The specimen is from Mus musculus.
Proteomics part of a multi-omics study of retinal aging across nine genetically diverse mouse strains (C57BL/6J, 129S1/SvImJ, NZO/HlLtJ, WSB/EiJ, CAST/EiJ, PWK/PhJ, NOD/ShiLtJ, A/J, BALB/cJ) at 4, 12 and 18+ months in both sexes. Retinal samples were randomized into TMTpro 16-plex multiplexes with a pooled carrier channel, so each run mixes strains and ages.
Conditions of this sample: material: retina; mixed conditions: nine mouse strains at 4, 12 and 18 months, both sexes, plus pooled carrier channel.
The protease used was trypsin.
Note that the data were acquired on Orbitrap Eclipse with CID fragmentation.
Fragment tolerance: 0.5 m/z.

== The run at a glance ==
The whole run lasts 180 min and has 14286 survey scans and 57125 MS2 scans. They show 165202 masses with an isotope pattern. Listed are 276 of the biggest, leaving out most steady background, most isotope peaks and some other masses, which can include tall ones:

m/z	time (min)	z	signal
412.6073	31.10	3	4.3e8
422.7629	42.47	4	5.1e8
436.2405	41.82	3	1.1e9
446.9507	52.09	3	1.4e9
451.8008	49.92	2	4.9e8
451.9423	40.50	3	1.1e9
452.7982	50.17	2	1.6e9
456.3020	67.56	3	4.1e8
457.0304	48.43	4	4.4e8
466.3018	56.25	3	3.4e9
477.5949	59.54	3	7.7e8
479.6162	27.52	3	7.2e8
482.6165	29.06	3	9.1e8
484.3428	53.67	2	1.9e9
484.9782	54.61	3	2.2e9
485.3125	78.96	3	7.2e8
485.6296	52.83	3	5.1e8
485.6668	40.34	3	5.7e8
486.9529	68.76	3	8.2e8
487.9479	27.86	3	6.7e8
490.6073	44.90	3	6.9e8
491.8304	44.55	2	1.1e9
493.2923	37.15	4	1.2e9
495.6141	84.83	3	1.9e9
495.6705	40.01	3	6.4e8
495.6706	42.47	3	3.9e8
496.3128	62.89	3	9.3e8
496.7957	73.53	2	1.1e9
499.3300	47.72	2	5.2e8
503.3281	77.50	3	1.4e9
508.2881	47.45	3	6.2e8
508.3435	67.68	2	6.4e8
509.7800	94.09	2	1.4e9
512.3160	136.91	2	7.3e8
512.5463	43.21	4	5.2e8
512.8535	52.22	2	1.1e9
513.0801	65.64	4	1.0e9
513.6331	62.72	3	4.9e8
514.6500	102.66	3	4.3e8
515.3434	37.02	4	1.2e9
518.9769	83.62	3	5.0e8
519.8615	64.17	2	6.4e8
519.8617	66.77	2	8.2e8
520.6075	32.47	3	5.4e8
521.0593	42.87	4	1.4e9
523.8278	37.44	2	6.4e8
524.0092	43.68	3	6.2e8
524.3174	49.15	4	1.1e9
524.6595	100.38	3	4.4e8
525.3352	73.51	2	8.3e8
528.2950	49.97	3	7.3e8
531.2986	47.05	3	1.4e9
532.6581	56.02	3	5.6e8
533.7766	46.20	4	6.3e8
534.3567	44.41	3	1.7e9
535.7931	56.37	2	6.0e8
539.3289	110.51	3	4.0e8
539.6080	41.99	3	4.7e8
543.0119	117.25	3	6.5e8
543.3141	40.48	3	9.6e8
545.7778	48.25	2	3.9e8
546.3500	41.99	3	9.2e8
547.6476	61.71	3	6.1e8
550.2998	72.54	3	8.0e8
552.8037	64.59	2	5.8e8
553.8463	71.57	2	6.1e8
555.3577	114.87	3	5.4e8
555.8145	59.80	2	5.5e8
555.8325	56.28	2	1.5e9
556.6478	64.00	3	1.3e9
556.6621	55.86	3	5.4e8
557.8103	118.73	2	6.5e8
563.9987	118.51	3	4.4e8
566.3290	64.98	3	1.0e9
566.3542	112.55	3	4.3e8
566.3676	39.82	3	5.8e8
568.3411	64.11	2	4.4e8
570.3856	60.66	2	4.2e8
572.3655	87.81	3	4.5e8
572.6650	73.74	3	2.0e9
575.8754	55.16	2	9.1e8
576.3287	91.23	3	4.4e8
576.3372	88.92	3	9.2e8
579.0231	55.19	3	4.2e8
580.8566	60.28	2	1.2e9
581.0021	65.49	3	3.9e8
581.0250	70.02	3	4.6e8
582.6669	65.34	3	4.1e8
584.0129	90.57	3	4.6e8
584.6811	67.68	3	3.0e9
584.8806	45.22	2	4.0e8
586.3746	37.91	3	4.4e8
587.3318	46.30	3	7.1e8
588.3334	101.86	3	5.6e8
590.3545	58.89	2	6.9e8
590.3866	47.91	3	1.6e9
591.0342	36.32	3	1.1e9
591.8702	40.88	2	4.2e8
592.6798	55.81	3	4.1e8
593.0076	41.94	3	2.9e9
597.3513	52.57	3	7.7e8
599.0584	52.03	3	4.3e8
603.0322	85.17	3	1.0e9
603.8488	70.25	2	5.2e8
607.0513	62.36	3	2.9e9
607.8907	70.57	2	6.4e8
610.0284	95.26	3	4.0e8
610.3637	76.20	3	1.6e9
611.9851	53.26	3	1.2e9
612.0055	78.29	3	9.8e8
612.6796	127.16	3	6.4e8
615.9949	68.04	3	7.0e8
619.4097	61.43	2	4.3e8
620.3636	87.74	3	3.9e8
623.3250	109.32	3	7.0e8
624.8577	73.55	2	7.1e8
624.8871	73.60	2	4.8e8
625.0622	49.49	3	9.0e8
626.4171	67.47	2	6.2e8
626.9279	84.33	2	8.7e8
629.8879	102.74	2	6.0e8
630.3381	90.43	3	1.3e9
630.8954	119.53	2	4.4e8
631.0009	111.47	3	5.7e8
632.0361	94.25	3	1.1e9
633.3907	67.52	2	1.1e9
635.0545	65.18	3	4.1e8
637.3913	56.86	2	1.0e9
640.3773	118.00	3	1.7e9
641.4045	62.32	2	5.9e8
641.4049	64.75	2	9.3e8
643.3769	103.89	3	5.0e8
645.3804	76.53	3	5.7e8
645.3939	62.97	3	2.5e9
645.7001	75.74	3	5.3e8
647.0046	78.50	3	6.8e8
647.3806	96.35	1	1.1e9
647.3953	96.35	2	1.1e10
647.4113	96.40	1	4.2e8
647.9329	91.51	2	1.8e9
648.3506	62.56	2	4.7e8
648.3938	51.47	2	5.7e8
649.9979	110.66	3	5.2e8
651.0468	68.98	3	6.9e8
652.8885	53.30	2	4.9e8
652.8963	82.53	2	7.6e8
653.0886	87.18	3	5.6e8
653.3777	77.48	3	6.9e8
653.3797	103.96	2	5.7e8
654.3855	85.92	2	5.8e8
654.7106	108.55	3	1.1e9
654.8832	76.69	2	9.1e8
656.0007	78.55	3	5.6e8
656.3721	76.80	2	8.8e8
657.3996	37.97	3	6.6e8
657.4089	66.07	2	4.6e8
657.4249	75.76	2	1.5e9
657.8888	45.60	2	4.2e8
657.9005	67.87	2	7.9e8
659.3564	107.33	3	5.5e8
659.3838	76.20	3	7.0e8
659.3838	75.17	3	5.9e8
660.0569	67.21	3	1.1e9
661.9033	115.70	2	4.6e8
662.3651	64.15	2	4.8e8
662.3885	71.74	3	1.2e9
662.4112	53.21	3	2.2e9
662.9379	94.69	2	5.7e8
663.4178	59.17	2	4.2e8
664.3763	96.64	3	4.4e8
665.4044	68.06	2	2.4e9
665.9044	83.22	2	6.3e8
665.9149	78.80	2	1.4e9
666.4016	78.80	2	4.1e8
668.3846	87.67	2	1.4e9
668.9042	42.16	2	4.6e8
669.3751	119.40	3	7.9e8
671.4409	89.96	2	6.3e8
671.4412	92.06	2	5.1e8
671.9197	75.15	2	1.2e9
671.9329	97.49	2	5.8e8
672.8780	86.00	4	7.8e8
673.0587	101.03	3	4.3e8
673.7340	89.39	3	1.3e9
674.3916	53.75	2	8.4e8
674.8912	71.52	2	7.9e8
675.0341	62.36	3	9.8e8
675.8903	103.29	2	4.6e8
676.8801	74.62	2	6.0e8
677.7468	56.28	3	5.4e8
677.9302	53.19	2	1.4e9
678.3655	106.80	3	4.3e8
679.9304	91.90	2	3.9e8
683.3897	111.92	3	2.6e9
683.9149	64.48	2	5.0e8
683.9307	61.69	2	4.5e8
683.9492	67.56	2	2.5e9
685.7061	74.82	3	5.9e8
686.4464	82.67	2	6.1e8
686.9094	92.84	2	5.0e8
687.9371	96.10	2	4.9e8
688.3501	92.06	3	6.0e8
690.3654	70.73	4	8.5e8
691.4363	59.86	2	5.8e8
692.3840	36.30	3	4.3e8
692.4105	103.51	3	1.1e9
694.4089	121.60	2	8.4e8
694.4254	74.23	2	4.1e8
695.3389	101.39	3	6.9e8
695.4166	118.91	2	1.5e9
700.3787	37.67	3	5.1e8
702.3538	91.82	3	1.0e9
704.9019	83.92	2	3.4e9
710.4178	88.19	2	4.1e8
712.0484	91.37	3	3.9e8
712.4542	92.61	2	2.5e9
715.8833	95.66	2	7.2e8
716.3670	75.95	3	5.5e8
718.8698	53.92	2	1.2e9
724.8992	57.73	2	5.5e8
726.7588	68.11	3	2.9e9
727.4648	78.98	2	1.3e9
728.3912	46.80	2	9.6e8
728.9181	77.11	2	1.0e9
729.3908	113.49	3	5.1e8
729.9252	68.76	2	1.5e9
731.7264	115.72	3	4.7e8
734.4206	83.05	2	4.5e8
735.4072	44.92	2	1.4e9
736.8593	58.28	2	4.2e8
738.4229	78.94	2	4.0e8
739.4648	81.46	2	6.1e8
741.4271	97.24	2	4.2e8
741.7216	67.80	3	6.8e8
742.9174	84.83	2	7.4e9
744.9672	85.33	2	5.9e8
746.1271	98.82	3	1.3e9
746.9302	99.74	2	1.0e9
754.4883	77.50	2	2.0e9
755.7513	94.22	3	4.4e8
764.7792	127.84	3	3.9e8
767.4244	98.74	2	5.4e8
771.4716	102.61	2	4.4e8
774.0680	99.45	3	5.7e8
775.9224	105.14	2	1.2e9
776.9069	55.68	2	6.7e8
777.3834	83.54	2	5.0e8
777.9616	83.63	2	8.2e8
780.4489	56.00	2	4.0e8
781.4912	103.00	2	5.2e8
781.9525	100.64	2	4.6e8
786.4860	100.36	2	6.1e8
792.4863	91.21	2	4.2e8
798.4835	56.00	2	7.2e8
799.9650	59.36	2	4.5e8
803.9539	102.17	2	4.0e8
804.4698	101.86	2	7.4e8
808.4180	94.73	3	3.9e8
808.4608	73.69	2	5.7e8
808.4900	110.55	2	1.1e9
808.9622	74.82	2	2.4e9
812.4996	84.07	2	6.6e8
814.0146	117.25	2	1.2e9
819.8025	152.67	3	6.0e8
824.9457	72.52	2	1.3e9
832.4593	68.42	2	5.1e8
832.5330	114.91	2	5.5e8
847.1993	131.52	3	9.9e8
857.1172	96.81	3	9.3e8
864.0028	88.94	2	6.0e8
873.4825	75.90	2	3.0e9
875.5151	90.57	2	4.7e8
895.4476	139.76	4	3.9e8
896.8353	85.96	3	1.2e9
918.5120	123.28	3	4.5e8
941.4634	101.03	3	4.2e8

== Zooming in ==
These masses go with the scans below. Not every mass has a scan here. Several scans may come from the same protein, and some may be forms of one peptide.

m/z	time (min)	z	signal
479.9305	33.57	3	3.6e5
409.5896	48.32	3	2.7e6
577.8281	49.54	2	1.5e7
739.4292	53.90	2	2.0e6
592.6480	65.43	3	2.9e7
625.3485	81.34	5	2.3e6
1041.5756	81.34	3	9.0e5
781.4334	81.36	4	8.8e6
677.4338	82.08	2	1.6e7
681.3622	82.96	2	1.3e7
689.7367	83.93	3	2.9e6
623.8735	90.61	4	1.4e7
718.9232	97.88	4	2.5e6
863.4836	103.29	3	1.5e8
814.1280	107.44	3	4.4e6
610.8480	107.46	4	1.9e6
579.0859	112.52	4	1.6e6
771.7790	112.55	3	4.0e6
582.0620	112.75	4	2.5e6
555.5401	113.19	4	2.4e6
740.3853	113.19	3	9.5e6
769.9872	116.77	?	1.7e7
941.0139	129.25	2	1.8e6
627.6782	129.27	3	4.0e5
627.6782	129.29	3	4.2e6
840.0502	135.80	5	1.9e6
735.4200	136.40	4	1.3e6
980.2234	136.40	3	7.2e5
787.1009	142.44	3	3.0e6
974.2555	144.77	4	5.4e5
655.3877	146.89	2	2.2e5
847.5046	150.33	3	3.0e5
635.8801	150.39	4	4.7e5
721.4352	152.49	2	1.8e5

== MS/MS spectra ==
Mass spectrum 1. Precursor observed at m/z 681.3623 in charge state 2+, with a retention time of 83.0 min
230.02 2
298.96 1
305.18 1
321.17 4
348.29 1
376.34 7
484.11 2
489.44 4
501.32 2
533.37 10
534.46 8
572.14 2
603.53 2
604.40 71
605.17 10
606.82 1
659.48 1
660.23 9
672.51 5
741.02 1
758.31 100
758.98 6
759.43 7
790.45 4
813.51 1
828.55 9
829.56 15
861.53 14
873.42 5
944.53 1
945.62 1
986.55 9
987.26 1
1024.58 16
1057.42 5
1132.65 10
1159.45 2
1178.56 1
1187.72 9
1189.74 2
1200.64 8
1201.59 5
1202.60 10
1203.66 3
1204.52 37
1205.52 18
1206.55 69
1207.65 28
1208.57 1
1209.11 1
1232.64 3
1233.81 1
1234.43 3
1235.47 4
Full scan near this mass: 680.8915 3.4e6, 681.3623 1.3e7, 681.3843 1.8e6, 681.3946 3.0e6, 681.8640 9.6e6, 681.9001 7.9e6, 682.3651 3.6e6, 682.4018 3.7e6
Proposed sequence: (tmtpro)-AIDWAYYR, 0.99
Source protein: ATP synthase peripheral stalk subunit d, mitochondrial (Atp5pd, Q9DCX2)
Fragment annotation: 321.17: y2-NH3; 348.29: a1; 376.34: b1; 489.44: b2; 501.32: y3; 604.40: b3; 672.51: precursor-H2O++; 758.31: y5; 790.45: b4; 861.53: b5; 873.42: y6; 986.55: y7; 1024.58: b6; 1187.72: b7

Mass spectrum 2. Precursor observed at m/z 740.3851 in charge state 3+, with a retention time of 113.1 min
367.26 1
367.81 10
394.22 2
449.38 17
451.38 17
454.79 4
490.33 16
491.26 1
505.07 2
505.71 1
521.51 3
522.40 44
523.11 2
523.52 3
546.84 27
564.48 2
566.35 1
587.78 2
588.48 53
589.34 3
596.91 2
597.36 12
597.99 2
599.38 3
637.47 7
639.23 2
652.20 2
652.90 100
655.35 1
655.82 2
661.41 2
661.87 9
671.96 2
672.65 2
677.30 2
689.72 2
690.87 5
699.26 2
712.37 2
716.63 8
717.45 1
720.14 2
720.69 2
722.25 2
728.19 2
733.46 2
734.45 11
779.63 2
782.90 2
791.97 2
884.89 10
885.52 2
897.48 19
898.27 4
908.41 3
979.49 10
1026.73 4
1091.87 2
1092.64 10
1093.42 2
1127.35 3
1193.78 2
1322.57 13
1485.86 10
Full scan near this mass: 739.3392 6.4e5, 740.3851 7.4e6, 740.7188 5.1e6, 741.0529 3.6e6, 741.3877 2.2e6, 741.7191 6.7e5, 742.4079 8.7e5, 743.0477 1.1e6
Proposed sequence: (tmtpro)-DDLMEALTEYPDAK(tmtpro), 0.99
Source protein: Cyclic nucleotide-gated channel alpha-1 (Cnga1, P29974) (or a close relative)
Fragment annotation: 367.81: y4++; 449.38: y5++; 451.38: y1; 490.33: b6++; 522.40: y2; 546.84: b7++; 564.48: y7++; 588.48: b8-H2O++; 597.36: b8++; 637.47: y3; 652.90: b9-H2O++; 661.87: b9++; 716.63: y4-H2O; 717.45: y4-H2O 13C; 734.45: y4; 779.63: b4; 884.89: b13++; 897.48: y5; 908.41: b5; 979.49: b6; 1026.73: y6; 1092.64: b7; 1322.57: b9; 1485.86: b10

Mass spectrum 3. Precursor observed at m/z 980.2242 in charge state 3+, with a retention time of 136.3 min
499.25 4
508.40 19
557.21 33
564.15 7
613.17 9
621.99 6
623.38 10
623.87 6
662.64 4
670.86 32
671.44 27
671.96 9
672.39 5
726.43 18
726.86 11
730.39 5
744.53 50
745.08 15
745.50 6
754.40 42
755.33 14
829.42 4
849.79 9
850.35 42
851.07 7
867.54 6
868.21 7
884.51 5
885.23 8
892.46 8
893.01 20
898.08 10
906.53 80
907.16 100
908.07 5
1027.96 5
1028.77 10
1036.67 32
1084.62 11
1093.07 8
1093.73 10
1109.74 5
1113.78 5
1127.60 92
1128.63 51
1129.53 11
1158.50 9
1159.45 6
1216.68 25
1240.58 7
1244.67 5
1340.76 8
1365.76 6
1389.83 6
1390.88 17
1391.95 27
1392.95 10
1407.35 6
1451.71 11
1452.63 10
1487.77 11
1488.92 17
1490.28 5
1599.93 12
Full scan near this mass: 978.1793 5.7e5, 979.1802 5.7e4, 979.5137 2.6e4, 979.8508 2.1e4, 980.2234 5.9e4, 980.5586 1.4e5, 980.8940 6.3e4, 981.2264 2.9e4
Proposed sequence: (tmtpro)-FK(tmtpro)LDLDFPNLPYLMDGK(tmtpro), 0.99
Source protein: Glutathione S-transferase Mu 5 (Gstm5, P48774)
Fragment annotation: 499.25: b3++; 508.40: y2; 557.21: b4++; 623.38: y3; 670.86: b6++; 726.43: y10++; 744.53: b7++; 754.40: y4; 755.33: y4 13C; 850.35: b9++; 884.51: b2; 906.53: b10++; 1036.67: b12++; 1093.07: b13++; 1109.74: y7-H2O; 1127.60: y7; 1128.63: y7 13C; 1158.50: b14++; 1240.58: y8; 1340.76: b6; 1451.71: y10; 1452.63: y10 13C; 1487.77: b7

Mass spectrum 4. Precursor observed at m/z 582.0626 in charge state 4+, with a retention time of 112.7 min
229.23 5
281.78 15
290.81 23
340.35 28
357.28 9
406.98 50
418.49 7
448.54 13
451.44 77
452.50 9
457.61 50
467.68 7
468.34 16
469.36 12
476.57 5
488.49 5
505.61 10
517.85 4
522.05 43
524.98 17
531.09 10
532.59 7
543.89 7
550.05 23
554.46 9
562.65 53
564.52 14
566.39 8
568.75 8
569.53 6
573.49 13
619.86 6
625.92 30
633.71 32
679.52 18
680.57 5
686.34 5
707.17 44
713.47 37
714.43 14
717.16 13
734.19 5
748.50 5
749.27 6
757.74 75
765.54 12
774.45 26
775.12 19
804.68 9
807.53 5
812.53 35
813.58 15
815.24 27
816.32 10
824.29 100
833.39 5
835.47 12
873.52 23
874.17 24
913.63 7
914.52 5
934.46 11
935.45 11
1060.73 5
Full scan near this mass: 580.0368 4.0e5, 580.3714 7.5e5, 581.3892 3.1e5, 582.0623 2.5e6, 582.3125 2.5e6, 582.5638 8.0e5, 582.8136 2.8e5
Proposed sequence: (tmtpro)-GFGFVTFENEDVVEK(tmtpro), 0.99
Source protein: RNA-binding protein Musashi homolog 2 (Msi2, Q920Q6)
Fragment annotation: 290.81: y2++; 340.35: y3++; 406.98: b5++; 451.44: y1; 452.50: y1 13C; 457.61: b6++; 522.05: b7-H2O++; 531.09: b7++; 566.39: b3; 568.75: y7++; 633.71: y8++; 679.52: y3; 680.57: y3 13C; 707.17: y9++; 713.47: b4; 714.43: b4 13C; 717.16: b10++; 748.50: y10-H2O++; 757.74: y10++; 765.54: b11-H2O++; 774.45: b11++; 812.53: b5; 813.58: b5 13C; 815.24: b12-H2O++; 824.29: b12++; 873.52: b13++; 913.63: b6; 914.52: b6 13C; 1060.73: b7

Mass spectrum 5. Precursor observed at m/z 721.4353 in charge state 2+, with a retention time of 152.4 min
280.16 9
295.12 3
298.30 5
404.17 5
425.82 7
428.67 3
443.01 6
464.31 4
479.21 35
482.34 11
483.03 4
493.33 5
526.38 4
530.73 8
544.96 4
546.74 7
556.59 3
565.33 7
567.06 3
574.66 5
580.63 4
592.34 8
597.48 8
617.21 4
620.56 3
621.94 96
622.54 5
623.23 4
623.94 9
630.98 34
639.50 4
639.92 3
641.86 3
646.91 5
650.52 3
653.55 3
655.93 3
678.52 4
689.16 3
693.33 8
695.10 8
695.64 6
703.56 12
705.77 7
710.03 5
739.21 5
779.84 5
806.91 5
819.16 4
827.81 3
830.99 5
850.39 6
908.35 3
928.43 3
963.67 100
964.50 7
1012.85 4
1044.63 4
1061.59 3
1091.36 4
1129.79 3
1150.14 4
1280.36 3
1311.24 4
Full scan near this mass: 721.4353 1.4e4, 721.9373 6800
Proposed sequence: (tmtpro)-FIITALPSIY, 0.99
Source protein: Thioredoxin-related transmembrane protein 1 (Tmx1, Q8VBT0)
Fragment annotation: 295.12: y2; 479.21: y4; 565.33: b2; 592.34: y5; 650.52: a3; 678.52: b3; 963.67: b6; 964.50: b6 13C

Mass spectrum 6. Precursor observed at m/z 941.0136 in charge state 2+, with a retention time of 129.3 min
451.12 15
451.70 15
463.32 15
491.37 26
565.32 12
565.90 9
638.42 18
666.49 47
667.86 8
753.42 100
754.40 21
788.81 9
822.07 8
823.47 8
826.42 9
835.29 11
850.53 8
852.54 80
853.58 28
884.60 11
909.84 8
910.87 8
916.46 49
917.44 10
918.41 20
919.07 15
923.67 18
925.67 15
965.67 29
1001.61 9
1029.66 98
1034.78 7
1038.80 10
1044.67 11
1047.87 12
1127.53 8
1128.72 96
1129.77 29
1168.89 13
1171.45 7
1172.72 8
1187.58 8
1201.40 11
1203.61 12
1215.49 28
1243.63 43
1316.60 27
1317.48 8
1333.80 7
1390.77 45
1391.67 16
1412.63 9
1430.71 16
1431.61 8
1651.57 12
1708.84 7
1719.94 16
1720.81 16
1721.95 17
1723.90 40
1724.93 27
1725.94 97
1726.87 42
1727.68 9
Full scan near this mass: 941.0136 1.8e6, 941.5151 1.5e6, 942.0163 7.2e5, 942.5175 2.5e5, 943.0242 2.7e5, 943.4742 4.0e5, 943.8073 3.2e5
Proposed sequence: (tmtpro)-WFDYLWTNK(tmtpro), 0.99
Source protein: Cyclic nucleotide-gated channel alpha-1 (Cnga1, P29974) (or a close relative)
Fragment annotation: 463.32: a1; 491.37: b1; 565.32: y2; 638.42: b2; 666.49: y3; 753.42: b3; 754.40: b3 13C; 852.54: y4; 853.58: y4 13C; 916.46: b4; 917.44: b4 13C; 965.67: y5; 1001.61: a5; 1029.66: b5; 1128.72: y6; 1129.77: y6 13C; 1187.58: a6; 1243.63: y7; 1316.60: b7; 1317.48: b7 13C; 1390.77: y8; 1391.67: y8 13C; 1430.71: b8; 1431.61: b8 13C

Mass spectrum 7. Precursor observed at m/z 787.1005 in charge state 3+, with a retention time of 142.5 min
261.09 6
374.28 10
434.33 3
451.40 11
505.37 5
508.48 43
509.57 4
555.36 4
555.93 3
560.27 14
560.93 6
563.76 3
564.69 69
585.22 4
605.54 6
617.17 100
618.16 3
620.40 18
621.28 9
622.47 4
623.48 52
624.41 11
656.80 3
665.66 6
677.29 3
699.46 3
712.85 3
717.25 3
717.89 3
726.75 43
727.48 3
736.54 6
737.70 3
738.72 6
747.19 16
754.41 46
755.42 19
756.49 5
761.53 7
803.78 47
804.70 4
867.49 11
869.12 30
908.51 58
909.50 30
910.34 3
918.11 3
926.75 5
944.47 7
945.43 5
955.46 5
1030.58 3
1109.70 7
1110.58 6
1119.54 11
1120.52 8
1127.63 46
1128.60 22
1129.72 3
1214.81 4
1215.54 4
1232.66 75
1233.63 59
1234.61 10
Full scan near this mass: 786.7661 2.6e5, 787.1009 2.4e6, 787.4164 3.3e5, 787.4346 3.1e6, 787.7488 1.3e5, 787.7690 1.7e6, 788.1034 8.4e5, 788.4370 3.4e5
Relative to scan 3, the neutral mass is about 579.37 Da lighter. Recurring here: that scan's y2, y3, y4, y7 and y10++. Moved by the same mass, divided by the ion's charge: that scan's b6 to 761.53 (b4 here), b7 to 908.51 (b5 here), b9++ to 560.27 (b7++ here), b10++ to 617.17 (b8++ here), b12++ to 747.19 (b10++ here).
Proposed sequence: (tmtpro)-LDLDFPNLPYLMDGK(tmtpro), 0.99
Source protein: Glutathione S-transferase Mu 5 (Gstm5, P48774)
Fragment annotation: 451.40: y1; 505.37: a2; 508.48: y2; 509.57: y2 13C; 555.36: y7-H2O++; 560.27: b7++; 564.69: y7++; 617.17: b8++; 623.48: y3; 624.41: y3 13C; 726.75: y10++; 747.19: b10++; 754.41: y4; 755.42: y4 13C; 761.53: b4; 803.78: b11++; 867.49: y5; 869.12: b12++; 908.51: b5; 909.50: b5 13C; 1030.58: y6; 1119.54: b7; 1120.52: b7 13C; 1127.63: y7; 1128.60: y7 13C; 1232.66: b8; 1233.63: b8 13C

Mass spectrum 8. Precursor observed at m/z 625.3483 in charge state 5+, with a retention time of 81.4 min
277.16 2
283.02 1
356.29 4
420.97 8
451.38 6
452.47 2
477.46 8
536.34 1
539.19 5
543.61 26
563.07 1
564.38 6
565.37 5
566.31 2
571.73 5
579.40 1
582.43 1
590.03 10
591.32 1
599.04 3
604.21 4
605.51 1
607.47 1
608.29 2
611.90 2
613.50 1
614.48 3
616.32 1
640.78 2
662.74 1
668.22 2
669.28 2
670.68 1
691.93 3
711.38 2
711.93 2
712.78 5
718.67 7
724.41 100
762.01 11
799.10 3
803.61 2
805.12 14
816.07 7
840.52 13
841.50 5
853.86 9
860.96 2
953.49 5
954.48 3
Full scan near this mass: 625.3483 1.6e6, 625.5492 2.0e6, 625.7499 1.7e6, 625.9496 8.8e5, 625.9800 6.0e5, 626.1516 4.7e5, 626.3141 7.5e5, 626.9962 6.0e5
Proposed sequence: (tmtpro)-C(cam)VFELPAENAK(tmtpro)PHDVEINK(tmtpro), 0.99
Source protein: Vesicle-associated membrane protein-associated protein B (Vapb, Q9QY76)
Fragment annotation: 451.38: y1; 452.47: y1 13C; 477.46: b5++; 564.38: b2; 724.41: y14+++; 762.01: y15+++; 805.12: y16+++; 840.52: b4; 841.50: b4 13C; 853.86: y17+++ or b17+++; 953.49: b5; 954.48: b5 13C

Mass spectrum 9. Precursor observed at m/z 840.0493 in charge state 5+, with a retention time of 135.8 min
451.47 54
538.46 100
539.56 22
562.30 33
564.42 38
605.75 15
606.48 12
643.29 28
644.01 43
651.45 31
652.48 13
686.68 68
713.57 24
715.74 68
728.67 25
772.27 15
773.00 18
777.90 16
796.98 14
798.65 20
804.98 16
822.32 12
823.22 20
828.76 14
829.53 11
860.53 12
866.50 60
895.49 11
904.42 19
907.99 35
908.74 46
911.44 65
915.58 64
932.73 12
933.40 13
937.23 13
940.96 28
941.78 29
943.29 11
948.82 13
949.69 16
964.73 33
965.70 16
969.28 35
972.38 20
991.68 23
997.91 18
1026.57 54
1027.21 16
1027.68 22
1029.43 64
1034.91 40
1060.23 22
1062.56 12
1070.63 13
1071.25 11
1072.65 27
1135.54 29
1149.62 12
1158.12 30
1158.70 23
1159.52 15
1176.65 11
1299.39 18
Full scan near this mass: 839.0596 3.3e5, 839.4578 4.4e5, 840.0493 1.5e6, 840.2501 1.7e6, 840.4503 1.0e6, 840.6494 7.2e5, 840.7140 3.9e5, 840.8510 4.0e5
Proposed sequence: (tmtpro)-K(tmtpro)TTDEELEEMLESGNPAIFTSGIIDSQISK(tmtpro) as its M+1 isotope, 0.90
Source protein: Syntaxin-3 (Stx3, Q64704)
Fragment annotation: 451.47: y1; 538.46: y2; 539.56: y2 13C; 651.45: y3; 652.48: y3 13C; 713.57: b7++; 777.90: b8++; 866.50: y5; 907.99: b10++; 940.96: y15++; 964.73: b11++; 1026.57: y17++; 1029.43: b12++; 1072.65: b13++; 1158.12: b15++

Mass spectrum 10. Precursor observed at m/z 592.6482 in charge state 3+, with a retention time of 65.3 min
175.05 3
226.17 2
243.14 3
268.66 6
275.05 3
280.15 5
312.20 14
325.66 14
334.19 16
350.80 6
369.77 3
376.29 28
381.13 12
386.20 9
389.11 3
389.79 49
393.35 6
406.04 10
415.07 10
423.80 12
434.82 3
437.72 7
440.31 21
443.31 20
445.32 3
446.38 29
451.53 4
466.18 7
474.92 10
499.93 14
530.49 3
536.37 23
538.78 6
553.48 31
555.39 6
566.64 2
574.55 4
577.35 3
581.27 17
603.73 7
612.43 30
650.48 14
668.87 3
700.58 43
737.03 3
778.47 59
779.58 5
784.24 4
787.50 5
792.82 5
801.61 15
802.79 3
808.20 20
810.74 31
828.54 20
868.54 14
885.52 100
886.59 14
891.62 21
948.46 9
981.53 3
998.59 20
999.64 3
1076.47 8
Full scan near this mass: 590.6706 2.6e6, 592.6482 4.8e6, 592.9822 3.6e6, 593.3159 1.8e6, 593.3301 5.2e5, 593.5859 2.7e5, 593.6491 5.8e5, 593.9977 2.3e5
Proposed sequence: (tmtpro)-AC(cam)NQLGQFLQHR, 0.99
Source protein: AP-2 complex subunit alpha-1 (Ap2a1, P17426) (or a close relative)
Fragment annotation: 175.05: y1; 312.20: y2; 350.80: y5++; 376.29: b1; 389.79: b4++; 415.07: y6++; 440.31: y3; 443.31: y7++; 474.92: b6++; 499.93: y8++; 536.37: b2; 538.78: b7++; 553.48: y4; 612.43: b8++; 650.48: b3; 668.87: b9++; 700.58: y5; 778.47: b4; 779.58: b4 13C; 801.61: b11++; 828.54: y6; 868.54: y7-NH3; 885.52: y7; 886.59: y7 13C; 891.62: b5; 948.46: b6; 998.59: y8; 999.64: y8 13C

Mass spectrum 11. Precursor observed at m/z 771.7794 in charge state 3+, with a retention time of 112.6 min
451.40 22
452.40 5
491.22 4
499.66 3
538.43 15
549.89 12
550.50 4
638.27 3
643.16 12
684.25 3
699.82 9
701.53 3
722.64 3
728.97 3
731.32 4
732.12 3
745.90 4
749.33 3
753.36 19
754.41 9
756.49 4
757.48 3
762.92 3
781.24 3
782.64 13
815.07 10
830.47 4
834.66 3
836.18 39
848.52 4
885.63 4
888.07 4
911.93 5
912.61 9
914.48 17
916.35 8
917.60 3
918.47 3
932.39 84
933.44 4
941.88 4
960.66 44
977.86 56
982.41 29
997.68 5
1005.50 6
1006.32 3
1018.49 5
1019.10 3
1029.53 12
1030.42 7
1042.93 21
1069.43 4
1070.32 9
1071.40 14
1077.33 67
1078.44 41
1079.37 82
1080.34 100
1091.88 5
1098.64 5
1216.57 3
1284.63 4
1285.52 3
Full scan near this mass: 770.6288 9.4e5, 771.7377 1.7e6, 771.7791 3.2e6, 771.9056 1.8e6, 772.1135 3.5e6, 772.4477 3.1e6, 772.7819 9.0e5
Relative to scan 6, the neutral mass is about 432.30 Da heavier. Recurring here: scan 6's b1, b2, b3, b4 and b5. Shifted by that mass: that scan's y2 to 997.68 (y3 here), y3 to 1098.64 (y4 here), y4 to 1284.63 (y5 here).
Proposed sequence: (tmtpro)-WFDYLWTNK(tmtpro)K(tmtpro), 0.99
Source protein: Cyclic nucleotide-gated channel alpha-1 (Cnga1, P29974) (or a close relative)
Fragment annotation: 451.40: y1; 452.40: y1 13C; 491.22: b1; 549.89: y4++; 638.27: b2; 643.16: y5++; 699.82: y6++; 753.36: b3; 754.41: b3 13C; 781.24: y7++; 911.93: y9++; 916.35: b4; 932.39: b9++; 997.68: y3; 1029.53: b5; 1030.42: b5 13C; 1098.64: y4; 1284.63: y5; 1285.52: y5 13C

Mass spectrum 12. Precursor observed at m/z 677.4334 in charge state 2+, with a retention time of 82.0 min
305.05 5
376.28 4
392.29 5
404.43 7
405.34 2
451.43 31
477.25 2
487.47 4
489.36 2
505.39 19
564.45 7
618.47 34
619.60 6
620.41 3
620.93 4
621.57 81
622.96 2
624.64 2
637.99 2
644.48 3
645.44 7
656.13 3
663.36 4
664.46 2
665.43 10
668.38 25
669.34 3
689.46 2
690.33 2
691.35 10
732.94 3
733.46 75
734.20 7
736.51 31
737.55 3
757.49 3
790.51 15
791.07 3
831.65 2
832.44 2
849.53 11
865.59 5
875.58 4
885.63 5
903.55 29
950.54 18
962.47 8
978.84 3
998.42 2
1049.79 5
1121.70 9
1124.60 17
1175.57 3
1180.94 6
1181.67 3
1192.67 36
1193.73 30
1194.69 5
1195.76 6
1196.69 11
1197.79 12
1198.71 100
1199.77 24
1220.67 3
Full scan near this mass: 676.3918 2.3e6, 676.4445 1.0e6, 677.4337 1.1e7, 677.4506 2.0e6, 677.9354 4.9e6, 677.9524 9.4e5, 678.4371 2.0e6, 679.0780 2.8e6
Proposed sequence: (tmtpro)-EALATLK(tmtpro), 0.50 or (tmtpro)-SIIDAVK(tmtpro), 0.15
The fragments do not clearly separate these candidates.
Fragment annotation for the leading candidate: 451.43: y1; 477.25: a2; 505.39: b2; 564.45: y2; 618.47: b3; 619.60: b3 13C; 665.43: y3; 668.38: precursor-H2O++; 689.46: b4; 736.51: y4; 737.55: y4 13C; 790.51: b5; 831.65: y5-H2O; 849.53: y5; 875.58: a6; 885.63: b6-H2O; 903.55: b6

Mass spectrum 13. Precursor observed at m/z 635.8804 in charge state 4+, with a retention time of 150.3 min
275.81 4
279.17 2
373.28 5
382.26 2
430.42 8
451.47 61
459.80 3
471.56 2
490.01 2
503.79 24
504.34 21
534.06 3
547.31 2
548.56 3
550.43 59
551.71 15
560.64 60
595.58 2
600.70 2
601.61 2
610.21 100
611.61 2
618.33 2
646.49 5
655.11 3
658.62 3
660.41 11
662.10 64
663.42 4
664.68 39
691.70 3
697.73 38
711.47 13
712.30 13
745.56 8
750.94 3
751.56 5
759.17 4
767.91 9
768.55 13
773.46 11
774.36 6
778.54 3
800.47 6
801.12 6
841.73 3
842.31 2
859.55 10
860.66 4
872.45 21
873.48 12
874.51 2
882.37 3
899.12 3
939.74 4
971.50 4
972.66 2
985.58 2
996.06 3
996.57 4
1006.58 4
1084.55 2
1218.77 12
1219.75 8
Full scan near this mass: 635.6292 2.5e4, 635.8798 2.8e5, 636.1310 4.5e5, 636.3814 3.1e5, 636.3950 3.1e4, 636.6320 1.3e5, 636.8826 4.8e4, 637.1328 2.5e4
Proposed sequence: (tmtpro)-IEVVNFLVPNAVYDIVK(tmtpro), 0.99
Source protein: Erlin-2 (Erlin2, Q8BFZ9)
Fragment annotation: 275.81: y2++; 430.42: b5++; 451.47: y1; 503.79: b6++; 547.31: b2; 550.43: y2; 560.64: b7++; 610.21: b8++; 658.62: b9++; 662.10: y9++; 663.42: y3; 711.47: y10++; 745.56: b4; 750.94: b11++; 767.91: y11++; 778.54: y4; 800.47: b12++; 859.55: b5; 860.66: b5 13C; 996.06: b15++; 1006.58: b6; 1218.77: b8; 1219.75: b8 13C

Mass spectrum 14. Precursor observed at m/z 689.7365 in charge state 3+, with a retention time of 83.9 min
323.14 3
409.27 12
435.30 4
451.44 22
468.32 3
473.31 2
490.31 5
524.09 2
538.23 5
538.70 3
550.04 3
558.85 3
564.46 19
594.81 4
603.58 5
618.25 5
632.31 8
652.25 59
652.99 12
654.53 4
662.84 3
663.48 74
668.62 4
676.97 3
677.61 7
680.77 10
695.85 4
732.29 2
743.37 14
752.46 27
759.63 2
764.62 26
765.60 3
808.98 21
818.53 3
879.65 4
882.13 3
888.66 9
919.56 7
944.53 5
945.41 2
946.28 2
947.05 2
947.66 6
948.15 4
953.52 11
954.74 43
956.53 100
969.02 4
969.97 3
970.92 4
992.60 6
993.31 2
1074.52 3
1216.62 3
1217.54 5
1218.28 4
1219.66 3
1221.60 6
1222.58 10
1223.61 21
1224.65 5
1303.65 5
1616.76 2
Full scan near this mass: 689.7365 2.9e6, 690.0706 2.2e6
Proposed sequence: (tmtpro)-AIRGDEELDSLIK(tmtpro), 0.99
Source protein: Histone H2A.Z (H2az1, P0C0S6) (or a close relative)
Fragment annotation: 409.27: b5++; 451.44: y1; 564.46: y2; 652.25: b9++; 677.61: y3; 695.85: b10++; 743.37: b11-H2O++; 752.46: b11++; 764.62: y4; 765.60: y4 13C; 808.98: b12++; 879.65: y5; 992.60: y6; 1303.65: b9

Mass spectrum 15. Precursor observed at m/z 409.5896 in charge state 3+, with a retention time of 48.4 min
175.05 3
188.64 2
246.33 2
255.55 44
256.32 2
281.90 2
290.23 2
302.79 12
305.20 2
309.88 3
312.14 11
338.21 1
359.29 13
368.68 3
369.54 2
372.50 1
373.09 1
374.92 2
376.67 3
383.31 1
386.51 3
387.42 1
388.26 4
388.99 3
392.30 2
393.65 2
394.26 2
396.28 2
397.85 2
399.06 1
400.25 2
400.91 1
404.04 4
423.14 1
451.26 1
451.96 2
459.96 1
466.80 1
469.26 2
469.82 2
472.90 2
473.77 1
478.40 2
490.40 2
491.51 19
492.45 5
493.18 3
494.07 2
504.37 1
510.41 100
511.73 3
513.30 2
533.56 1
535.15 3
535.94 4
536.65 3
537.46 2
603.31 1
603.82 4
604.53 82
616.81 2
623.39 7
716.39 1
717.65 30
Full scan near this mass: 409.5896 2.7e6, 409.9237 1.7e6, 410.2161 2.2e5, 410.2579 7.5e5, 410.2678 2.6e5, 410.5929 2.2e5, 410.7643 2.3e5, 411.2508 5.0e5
Proposed sequence: (tmtpro)-SVLLPTHR, 0.99
Source protein: RNA demethylase ALKBH5 (Alkbh5, Q3TSG4)
Fragment annotation: 255.55: y4++; 302.79: b3++; 312.14: y2 or y5++; 359.29: b4++; 392.30: b1; 396.28: y3-NH3; 491.51: b2; 492.45: b2 13C; 510.41: y4; 604.53: b3; 623.39: y5; 717.65: b4

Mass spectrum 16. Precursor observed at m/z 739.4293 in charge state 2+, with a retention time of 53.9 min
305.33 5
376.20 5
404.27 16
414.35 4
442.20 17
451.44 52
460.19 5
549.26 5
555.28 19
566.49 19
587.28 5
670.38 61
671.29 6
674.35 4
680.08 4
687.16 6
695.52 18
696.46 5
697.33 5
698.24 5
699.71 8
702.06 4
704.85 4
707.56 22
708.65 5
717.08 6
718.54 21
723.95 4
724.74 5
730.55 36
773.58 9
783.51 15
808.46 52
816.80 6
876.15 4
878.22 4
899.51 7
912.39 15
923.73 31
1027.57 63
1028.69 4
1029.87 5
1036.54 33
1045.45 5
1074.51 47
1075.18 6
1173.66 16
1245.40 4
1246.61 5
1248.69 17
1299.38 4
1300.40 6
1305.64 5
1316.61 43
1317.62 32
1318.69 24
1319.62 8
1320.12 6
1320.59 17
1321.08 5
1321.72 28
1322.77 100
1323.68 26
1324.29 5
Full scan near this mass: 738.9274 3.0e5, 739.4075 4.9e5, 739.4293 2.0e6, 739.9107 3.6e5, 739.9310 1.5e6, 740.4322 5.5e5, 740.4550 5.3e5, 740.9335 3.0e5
Proposed sequence: (tmtpro)-HLDIEDK(tmtpro), 0.99
Source protein: Coiled-coil-helix-coiled-coil-helix domain containing 3 (Chchd3, D3Z0L4)
Fragment annotation: 414.35: a1; 442.20: b1; 451.44: y1; 549.26: y2-NH3; 555.28: b2; 566.49: y2; 670.38: b3; 671.29: b3 13C; 695.52: y3; 696.46: y3 13C; 730.55: precursor-H2O++; 783.51: b4; 808.46: y4; 912.39: b5; 923.73: y5; 1027.57: b6; 1028.69: b6 13C; 1036.54: y6

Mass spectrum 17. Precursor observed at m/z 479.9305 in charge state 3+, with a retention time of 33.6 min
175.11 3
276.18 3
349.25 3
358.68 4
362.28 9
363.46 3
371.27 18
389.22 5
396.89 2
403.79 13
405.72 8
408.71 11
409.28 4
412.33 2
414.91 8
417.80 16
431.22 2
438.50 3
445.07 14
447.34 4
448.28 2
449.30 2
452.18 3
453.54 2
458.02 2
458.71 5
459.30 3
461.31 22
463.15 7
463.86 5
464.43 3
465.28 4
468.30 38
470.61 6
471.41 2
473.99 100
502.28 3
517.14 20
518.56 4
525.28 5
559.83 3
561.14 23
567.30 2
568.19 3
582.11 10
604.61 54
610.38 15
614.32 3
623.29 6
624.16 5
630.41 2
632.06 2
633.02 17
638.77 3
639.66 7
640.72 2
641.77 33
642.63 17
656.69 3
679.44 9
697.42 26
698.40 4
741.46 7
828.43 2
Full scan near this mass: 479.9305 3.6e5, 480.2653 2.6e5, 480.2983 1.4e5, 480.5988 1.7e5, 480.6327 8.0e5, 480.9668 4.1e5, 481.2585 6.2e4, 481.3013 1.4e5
Proposed sequence: (tmtpro)-TGFSHSQITR, 0.99
Source protein: Calcineurin B homologous protein 1 (Chp1, P61022)
Fragment annotation: 175.11: y1; 276.18: y2; 362.28: y6-H2O++; 371.27: y6++ or y3-H2O; 389.22: y3; 405.72: y7-H2O++; 408.71: b5-H2O++; 414.91: y7++; 417.80: b5++; 461.31: b6++; 473.99: precursor-H2O+++; 517.14: y4 or y9++; 525.28: b7++; 582.11: b8++; 604.61: y5; 610.38: b3; 679.44: b4-H2O; 697.42: b4; 698.40: b4 13C; 741.46: y6; 828.43: y7

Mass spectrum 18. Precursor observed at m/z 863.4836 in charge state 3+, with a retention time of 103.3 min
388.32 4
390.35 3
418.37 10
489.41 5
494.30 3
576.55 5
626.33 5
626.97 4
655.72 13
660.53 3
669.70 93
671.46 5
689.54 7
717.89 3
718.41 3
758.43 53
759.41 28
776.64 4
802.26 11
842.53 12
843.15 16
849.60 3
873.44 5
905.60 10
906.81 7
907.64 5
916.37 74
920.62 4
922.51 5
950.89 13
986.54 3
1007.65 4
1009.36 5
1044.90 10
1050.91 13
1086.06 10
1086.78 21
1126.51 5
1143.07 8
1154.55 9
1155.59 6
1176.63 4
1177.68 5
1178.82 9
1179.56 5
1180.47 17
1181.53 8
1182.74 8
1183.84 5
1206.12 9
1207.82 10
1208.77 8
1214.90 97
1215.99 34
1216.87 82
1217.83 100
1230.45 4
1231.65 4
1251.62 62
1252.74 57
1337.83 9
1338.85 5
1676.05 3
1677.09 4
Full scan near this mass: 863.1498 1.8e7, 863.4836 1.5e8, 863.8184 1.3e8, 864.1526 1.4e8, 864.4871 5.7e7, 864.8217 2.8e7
Compared with scan 1, this peptide measures about 1226.72 Da heavier. The peaks in common include scan 1's y5, y6 and y7.
Proposed sequence: (tmtpro)-LASLSEK(tmtpro)PPAIDWAYYR, 0.99
Source protein: ATP synthase peripheral stalk subunit d, mitochondrial (Atp5pd, Q9DCX2)
Fragment annotation: 390.35: a1; 418.37: b1; 489.41: b2; 576.55: b3; 626.33: y10++; 669.70: b7++; 671.46: b4-H2O; 689.54: b4; 758.43: y5; 759.41: y5 13C; 776.64: b5; 802.26: b10++; 842.53: y11++; 849.60: b11-H2O++; 873.44: y6; 905.60: b6; 916.37: b12++; 950.89: y13++; 986.54: y7; 1009.36: b13++; 1044.90: b14++; 1050.91: y15++; 1086.06: y16++; 1154.55: y9; 1155.59: y9 13C; 1207.82: b16++; 1251.62: y10; 1252.74: y10 13C; 1337.83: b7; 1338.85: b7 13C

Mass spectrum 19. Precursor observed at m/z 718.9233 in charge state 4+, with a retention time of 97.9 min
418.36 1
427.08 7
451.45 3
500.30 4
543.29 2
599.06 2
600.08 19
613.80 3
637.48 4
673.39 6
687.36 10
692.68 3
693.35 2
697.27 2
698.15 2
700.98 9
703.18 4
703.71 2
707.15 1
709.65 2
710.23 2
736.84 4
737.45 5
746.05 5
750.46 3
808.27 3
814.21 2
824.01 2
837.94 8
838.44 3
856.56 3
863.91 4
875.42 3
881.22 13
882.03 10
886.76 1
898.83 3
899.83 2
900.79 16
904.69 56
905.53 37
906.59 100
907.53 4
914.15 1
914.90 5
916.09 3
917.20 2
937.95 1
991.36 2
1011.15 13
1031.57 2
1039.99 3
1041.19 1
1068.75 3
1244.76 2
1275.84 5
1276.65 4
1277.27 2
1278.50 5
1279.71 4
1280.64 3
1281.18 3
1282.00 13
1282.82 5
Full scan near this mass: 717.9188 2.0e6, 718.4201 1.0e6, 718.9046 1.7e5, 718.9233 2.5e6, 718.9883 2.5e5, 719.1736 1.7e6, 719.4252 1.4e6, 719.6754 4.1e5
Proposed sequence: (tmtpro)-K(tmtpro)DFINFVSDK(tmtpro)EWK(tmtpro), 0.99
Source protein: Thioredoxin-related transmembrane protein 1 (Tmx1, Q8VBT0)
Fragment annotation: 451.45: y1; 600.08: y4++; 637.48: y2; 687.36: b6++; 700.98: y6++; 709.65: a1; 737.45: b1; 750.46: y7++; 824.01: y8++; 837.94: b9++; 881.22: y9++; 1011.15: y11++; 1068.75: y12++

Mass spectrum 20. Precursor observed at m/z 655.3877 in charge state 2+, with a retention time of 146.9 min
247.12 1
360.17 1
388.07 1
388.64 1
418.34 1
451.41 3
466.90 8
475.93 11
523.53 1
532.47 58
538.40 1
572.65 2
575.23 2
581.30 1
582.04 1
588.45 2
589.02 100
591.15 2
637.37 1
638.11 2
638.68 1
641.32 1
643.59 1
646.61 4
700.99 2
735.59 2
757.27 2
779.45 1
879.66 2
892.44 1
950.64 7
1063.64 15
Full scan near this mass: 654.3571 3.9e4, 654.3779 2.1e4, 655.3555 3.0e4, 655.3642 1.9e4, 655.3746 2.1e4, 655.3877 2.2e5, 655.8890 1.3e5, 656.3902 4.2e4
Proposed sequence: (tmtpro)-LLGFGSALLD, 0.90
Source protein: AP-2 complex subunit alpha-1 (Ap2a1, P17426)
Fragment annotation: 575.23: y6; 588.45: b3; 646.61: precursor-H2O++; 735.59: b4; 950.64: b7; 1063.64: b8

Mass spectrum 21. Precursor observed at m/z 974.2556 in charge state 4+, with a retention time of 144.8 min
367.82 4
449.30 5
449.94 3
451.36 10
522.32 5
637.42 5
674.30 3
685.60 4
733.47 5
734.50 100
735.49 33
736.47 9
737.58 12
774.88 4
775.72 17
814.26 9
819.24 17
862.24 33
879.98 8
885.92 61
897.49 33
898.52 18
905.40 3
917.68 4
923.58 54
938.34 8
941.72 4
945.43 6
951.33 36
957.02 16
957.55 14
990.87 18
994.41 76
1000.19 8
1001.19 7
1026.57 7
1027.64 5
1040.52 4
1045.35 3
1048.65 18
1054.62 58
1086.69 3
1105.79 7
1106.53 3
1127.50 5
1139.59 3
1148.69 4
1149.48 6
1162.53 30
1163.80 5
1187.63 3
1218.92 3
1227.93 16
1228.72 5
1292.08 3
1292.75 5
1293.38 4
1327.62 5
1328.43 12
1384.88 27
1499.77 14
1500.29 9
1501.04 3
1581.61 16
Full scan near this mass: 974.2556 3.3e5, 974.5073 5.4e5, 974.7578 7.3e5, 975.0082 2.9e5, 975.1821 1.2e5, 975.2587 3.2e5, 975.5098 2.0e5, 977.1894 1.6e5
Relative to scan 2, this peptide measures about 1674.86 Da heavier. Recurring here: that scan's y1, y2, y3, y4, y4++, y5, y5++ and y6. Moved by the same mass, divided by the ion's charge: that scan's b6++ to 1327.62 (b18++ here).
Proposed sequence: (tmtpro)-SIGYSDLFC(cam)LSK(tmtpro)DDLMEALTEYPDAK(tmtpro), 0.99
Source protein: Cyclic nucleotide-gated channel alpha-1 (Cnga1, P29974) (or a close relative)
Fragment annotation: 367.82: y4++; 449.30: y5++; 451.36: y1; 522.32: y2; 637.42: y3; 734.50: y4; 735.49: y4 13C; 897.49: y5; 898.52: y5 13C; 990.87: b12++; 1026.57: y6; 1027.64: y6 13C; 1040.52: b7; 1127.50: y7; 1162.53: b15++; 1187.63: b8; 1227.93: b16++; 1292.08: b17++; 1327.62: b18++

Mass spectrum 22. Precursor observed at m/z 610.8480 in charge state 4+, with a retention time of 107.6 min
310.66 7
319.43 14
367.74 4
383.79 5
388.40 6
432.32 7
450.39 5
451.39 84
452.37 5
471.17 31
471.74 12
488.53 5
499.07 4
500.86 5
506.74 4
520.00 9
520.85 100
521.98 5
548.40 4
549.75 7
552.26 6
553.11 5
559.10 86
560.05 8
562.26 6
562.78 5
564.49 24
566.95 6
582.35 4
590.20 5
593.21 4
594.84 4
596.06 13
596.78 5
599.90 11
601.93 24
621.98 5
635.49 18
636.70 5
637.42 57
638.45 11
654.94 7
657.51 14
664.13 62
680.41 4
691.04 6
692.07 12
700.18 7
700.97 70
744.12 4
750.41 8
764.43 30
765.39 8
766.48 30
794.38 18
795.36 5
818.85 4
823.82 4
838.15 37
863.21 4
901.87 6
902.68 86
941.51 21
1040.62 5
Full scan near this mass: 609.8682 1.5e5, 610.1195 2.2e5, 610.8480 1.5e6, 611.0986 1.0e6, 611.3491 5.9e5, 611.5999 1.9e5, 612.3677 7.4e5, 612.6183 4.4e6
Against scan 19, the neutral mass is about 432.30 Da lighter. Recurring here: scan 19's y1, y2, y4++, y6++ and y7++. Moved by the same mass, divided by the ion's charge: scan 19's b9++ to 621.98 (b8++ here).
Proposed sequence: (tmtpro)-DFINFVSDK(tmtpro)EWK(tmtpro), 0.99
Source protein: Thioredoxin-related transmembrane protein 1 (Tmx1, Q8VBT0)
Fragment annotation: 319.43: y2++; 451.39: y1; 452.37: y1 13C; 520.85: b6++; 564.49: b7++; 599.90: y4++; 621.98: b8++; 637.42: y2; 638.45: y2 13C; 657.51: y5++; 680.41: b3; 692.07: y6-H2O++; 700.97: y6++; 750.41: y7++; 766.48: y3; 794.38: b4; 795.36: b4 13C; 838.15: b9++; 902.68: b10++; 941.51: b5; 1040.62: b6

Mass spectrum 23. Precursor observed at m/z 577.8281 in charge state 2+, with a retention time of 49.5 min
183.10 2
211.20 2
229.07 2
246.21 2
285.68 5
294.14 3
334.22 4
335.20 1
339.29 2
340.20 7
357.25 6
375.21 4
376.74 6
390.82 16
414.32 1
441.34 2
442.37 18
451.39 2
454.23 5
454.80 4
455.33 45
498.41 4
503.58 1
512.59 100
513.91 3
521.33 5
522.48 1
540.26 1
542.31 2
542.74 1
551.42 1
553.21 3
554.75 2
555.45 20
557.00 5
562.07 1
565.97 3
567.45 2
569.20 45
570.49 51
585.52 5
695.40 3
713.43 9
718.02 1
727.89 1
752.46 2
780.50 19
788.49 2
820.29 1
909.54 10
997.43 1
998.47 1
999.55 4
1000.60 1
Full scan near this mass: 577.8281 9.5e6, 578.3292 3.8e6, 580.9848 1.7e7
Proposed sequence: (tmtpro)-HQPIENL, 0.95
Source protein: ATP synthase peripheral stalk subunit d, mitochondrial (Atp5pd, Q9DCX2)
Fragment annotation: 246.21: y2; 357.25: y3-H2O; 375.21: y3; 390.82: b4++; 442.37: b1; 455.33: b5++; 512.59: b6++; 553.21: b2-NH3; 569.20: precursor-H2O++; 570.49: b2; 695.40: y6-H2O; 713.43: y6; 780.50: b4; 909.54: b5

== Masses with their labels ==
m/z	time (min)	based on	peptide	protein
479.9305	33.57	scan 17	(tmtpro)-TGFSHSQITR	Chp1
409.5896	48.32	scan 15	(tmtpro)-SVLLPTHR	Alkbh5
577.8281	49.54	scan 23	(tmtpro)-HQPIENL	Atp5pd
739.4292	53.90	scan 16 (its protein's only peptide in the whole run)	(tmtpro)-HLDIEDK(tmtpro)	Chchd3 (rests on one peptide)
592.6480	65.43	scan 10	(tmtpro)-AC(cam)NQLGQFLQHR	Ap2a1 (or a close relative)
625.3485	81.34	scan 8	(tmtpro)-C(cam)VFELPAENAK(tmtpro)PHDVEINK(tmtpro)	Vapb
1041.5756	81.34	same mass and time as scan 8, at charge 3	(tmtpro)-C(cam)VFELPAENAK(tmtpro)PHDVEINK(tmtpro)	Vapb
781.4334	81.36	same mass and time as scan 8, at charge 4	(tmtpro)-C(cam)VFELPAENAK(tmtpro)PHDVEINK(tmtpro)	Vapb
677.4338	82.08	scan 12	(tmtpro)-EALATLK(tmtpro) (uncertain)	-
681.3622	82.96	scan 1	(tmtpro)-AIDWAYYR	Atp5pd
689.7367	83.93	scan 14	(tmtpro)-AIRGDEELDSLIK(tmtpro)	H2az1 (or a close relative)
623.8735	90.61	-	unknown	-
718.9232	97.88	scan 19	(tmtpro)-K(tmtpro)DFINFVSDK(tmtpro)EWK(tmtpro)	Tmx1
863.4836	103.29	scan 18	(tmtpro)-LASLSEK(tmtpro)PPAIDWAYYR	Atp5pd
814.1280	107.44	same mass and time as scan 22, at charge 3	(tmtpro)-DFINFVSDK(tmtpro)EWK(tmtpro)	Tmx1
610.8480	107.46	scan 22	(tmtpro)-DFINFVSDK(tmtpro)EWK(tmtpro)	Tmx1
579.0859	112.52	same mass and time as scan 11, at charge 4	(tmtpro)-WFDYLWTNK(tmtpro)K(tmtpro)	Cnga1 (or a close relative)
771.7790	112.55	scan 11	(tmtpro)-WFDYLWTNK(tmtpro)K(tmtpro)	Cnga1 (or a close relative)
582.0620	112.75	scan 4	(tmtpro)-GFGFVTFENEDVVEK(tmtpro)	Msi2
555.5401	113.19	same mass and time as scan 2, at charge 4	(tmtpro)-DDLMEALTEYPDAK(tmtpro)	Cnga1 (or a close relative)
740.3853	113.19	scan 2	(tmtpro)-DDLMEALTEYPDAK(tmtpro)	Cnga1 (or a close relative)
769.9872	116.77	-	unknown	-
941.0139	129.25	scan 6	(tmtpro)-WFDYLWTNK(tmtpro)	Cnga1 (or a close relative)
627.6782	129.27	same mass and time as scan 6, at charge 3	(tmtpro)-WFDYLWTNK(tmtpro)	Cnga1 (or a close relative)
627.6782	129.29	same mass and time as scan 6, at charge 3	(tmtpro)-WFDYLWTNK(tmtpro)	Cnga1 (or a close relative)
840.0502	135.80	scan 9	(tmtpro)-K(tmtpro)TTDEELEEMLESGNPAIFTSGIIDSQISK(tmtpro) as its M+1 isotope	Stx3
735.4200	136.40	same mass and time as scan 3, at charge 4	(tmtpro)-FK(tmtpro)LDLDFPNLPYLMDGK(tmtpro)	Gstm5
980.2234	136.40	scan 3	(tmtpro)-FK(tmtpro)LDLDFPNLPYLMDGK(tmtpro)	Gstm5
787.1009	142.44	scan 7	(tmtpro)-LDLDFPNLPYLMDGK(tmtpro)	Gstm5
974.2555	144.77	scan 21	(tmtpro)-SIGYSDLFC(cam)LSK(tmtpro)DDLMEALTEYPDAK(tmtpro)	Cnga1 (or a close relative)
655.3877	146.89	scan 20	(tmtpro)-LLGFGSALLD	Ap2a1
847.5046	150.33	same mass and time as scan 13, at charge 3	(tmtpro)-IEVVNFLVPNAVYDIVK(tmtpro)	Erlin2
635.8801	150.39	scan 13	(tmtpro)-IEVVNFLVPNAVYDIVK(tmtpro)	Erlin2
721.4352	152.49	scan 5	(tmtpro)-FIITALPSIY	Tmx1

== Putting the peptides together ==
- Scans 1, 18 and 23: 3 peptides of ATP synthase peripheral stalk subunit d, mitochondrial (Atp5pd, Q9DCX2). These scans cover residues 42-58 and 155-161 of its 161 residues.
- Scans 2, 6, 11 and 21: 4 peptides of Cyclic nucleotide-gated channel alpha-1 (Cnga1, P29974). These scans cover residues 429-438 and 559-584 of its 684 residues. Each could also come from a close relative.
- Scans 3 and 7: 2 peptides of Glutathione S-transferase Mu 5 (Gstm5, P48774). These scans cover residues 54-70 of its 224 residues.
- Scans 5, 19 and 22: 3 peptides of Thioredoxin-related transmembrane protein 1 (Tmx1, Q8VBT0). These scans cover residues 95-104 and 121-133 of its 278 residues.
- Scans 10 and 20: 2 peptides of AP-2 complex subunit alpha-1 (Ap2a1, P17426). These scans cover residues 330-341 and 908-917 of its 977 residues. 1 of the peptides could also come from a close relative.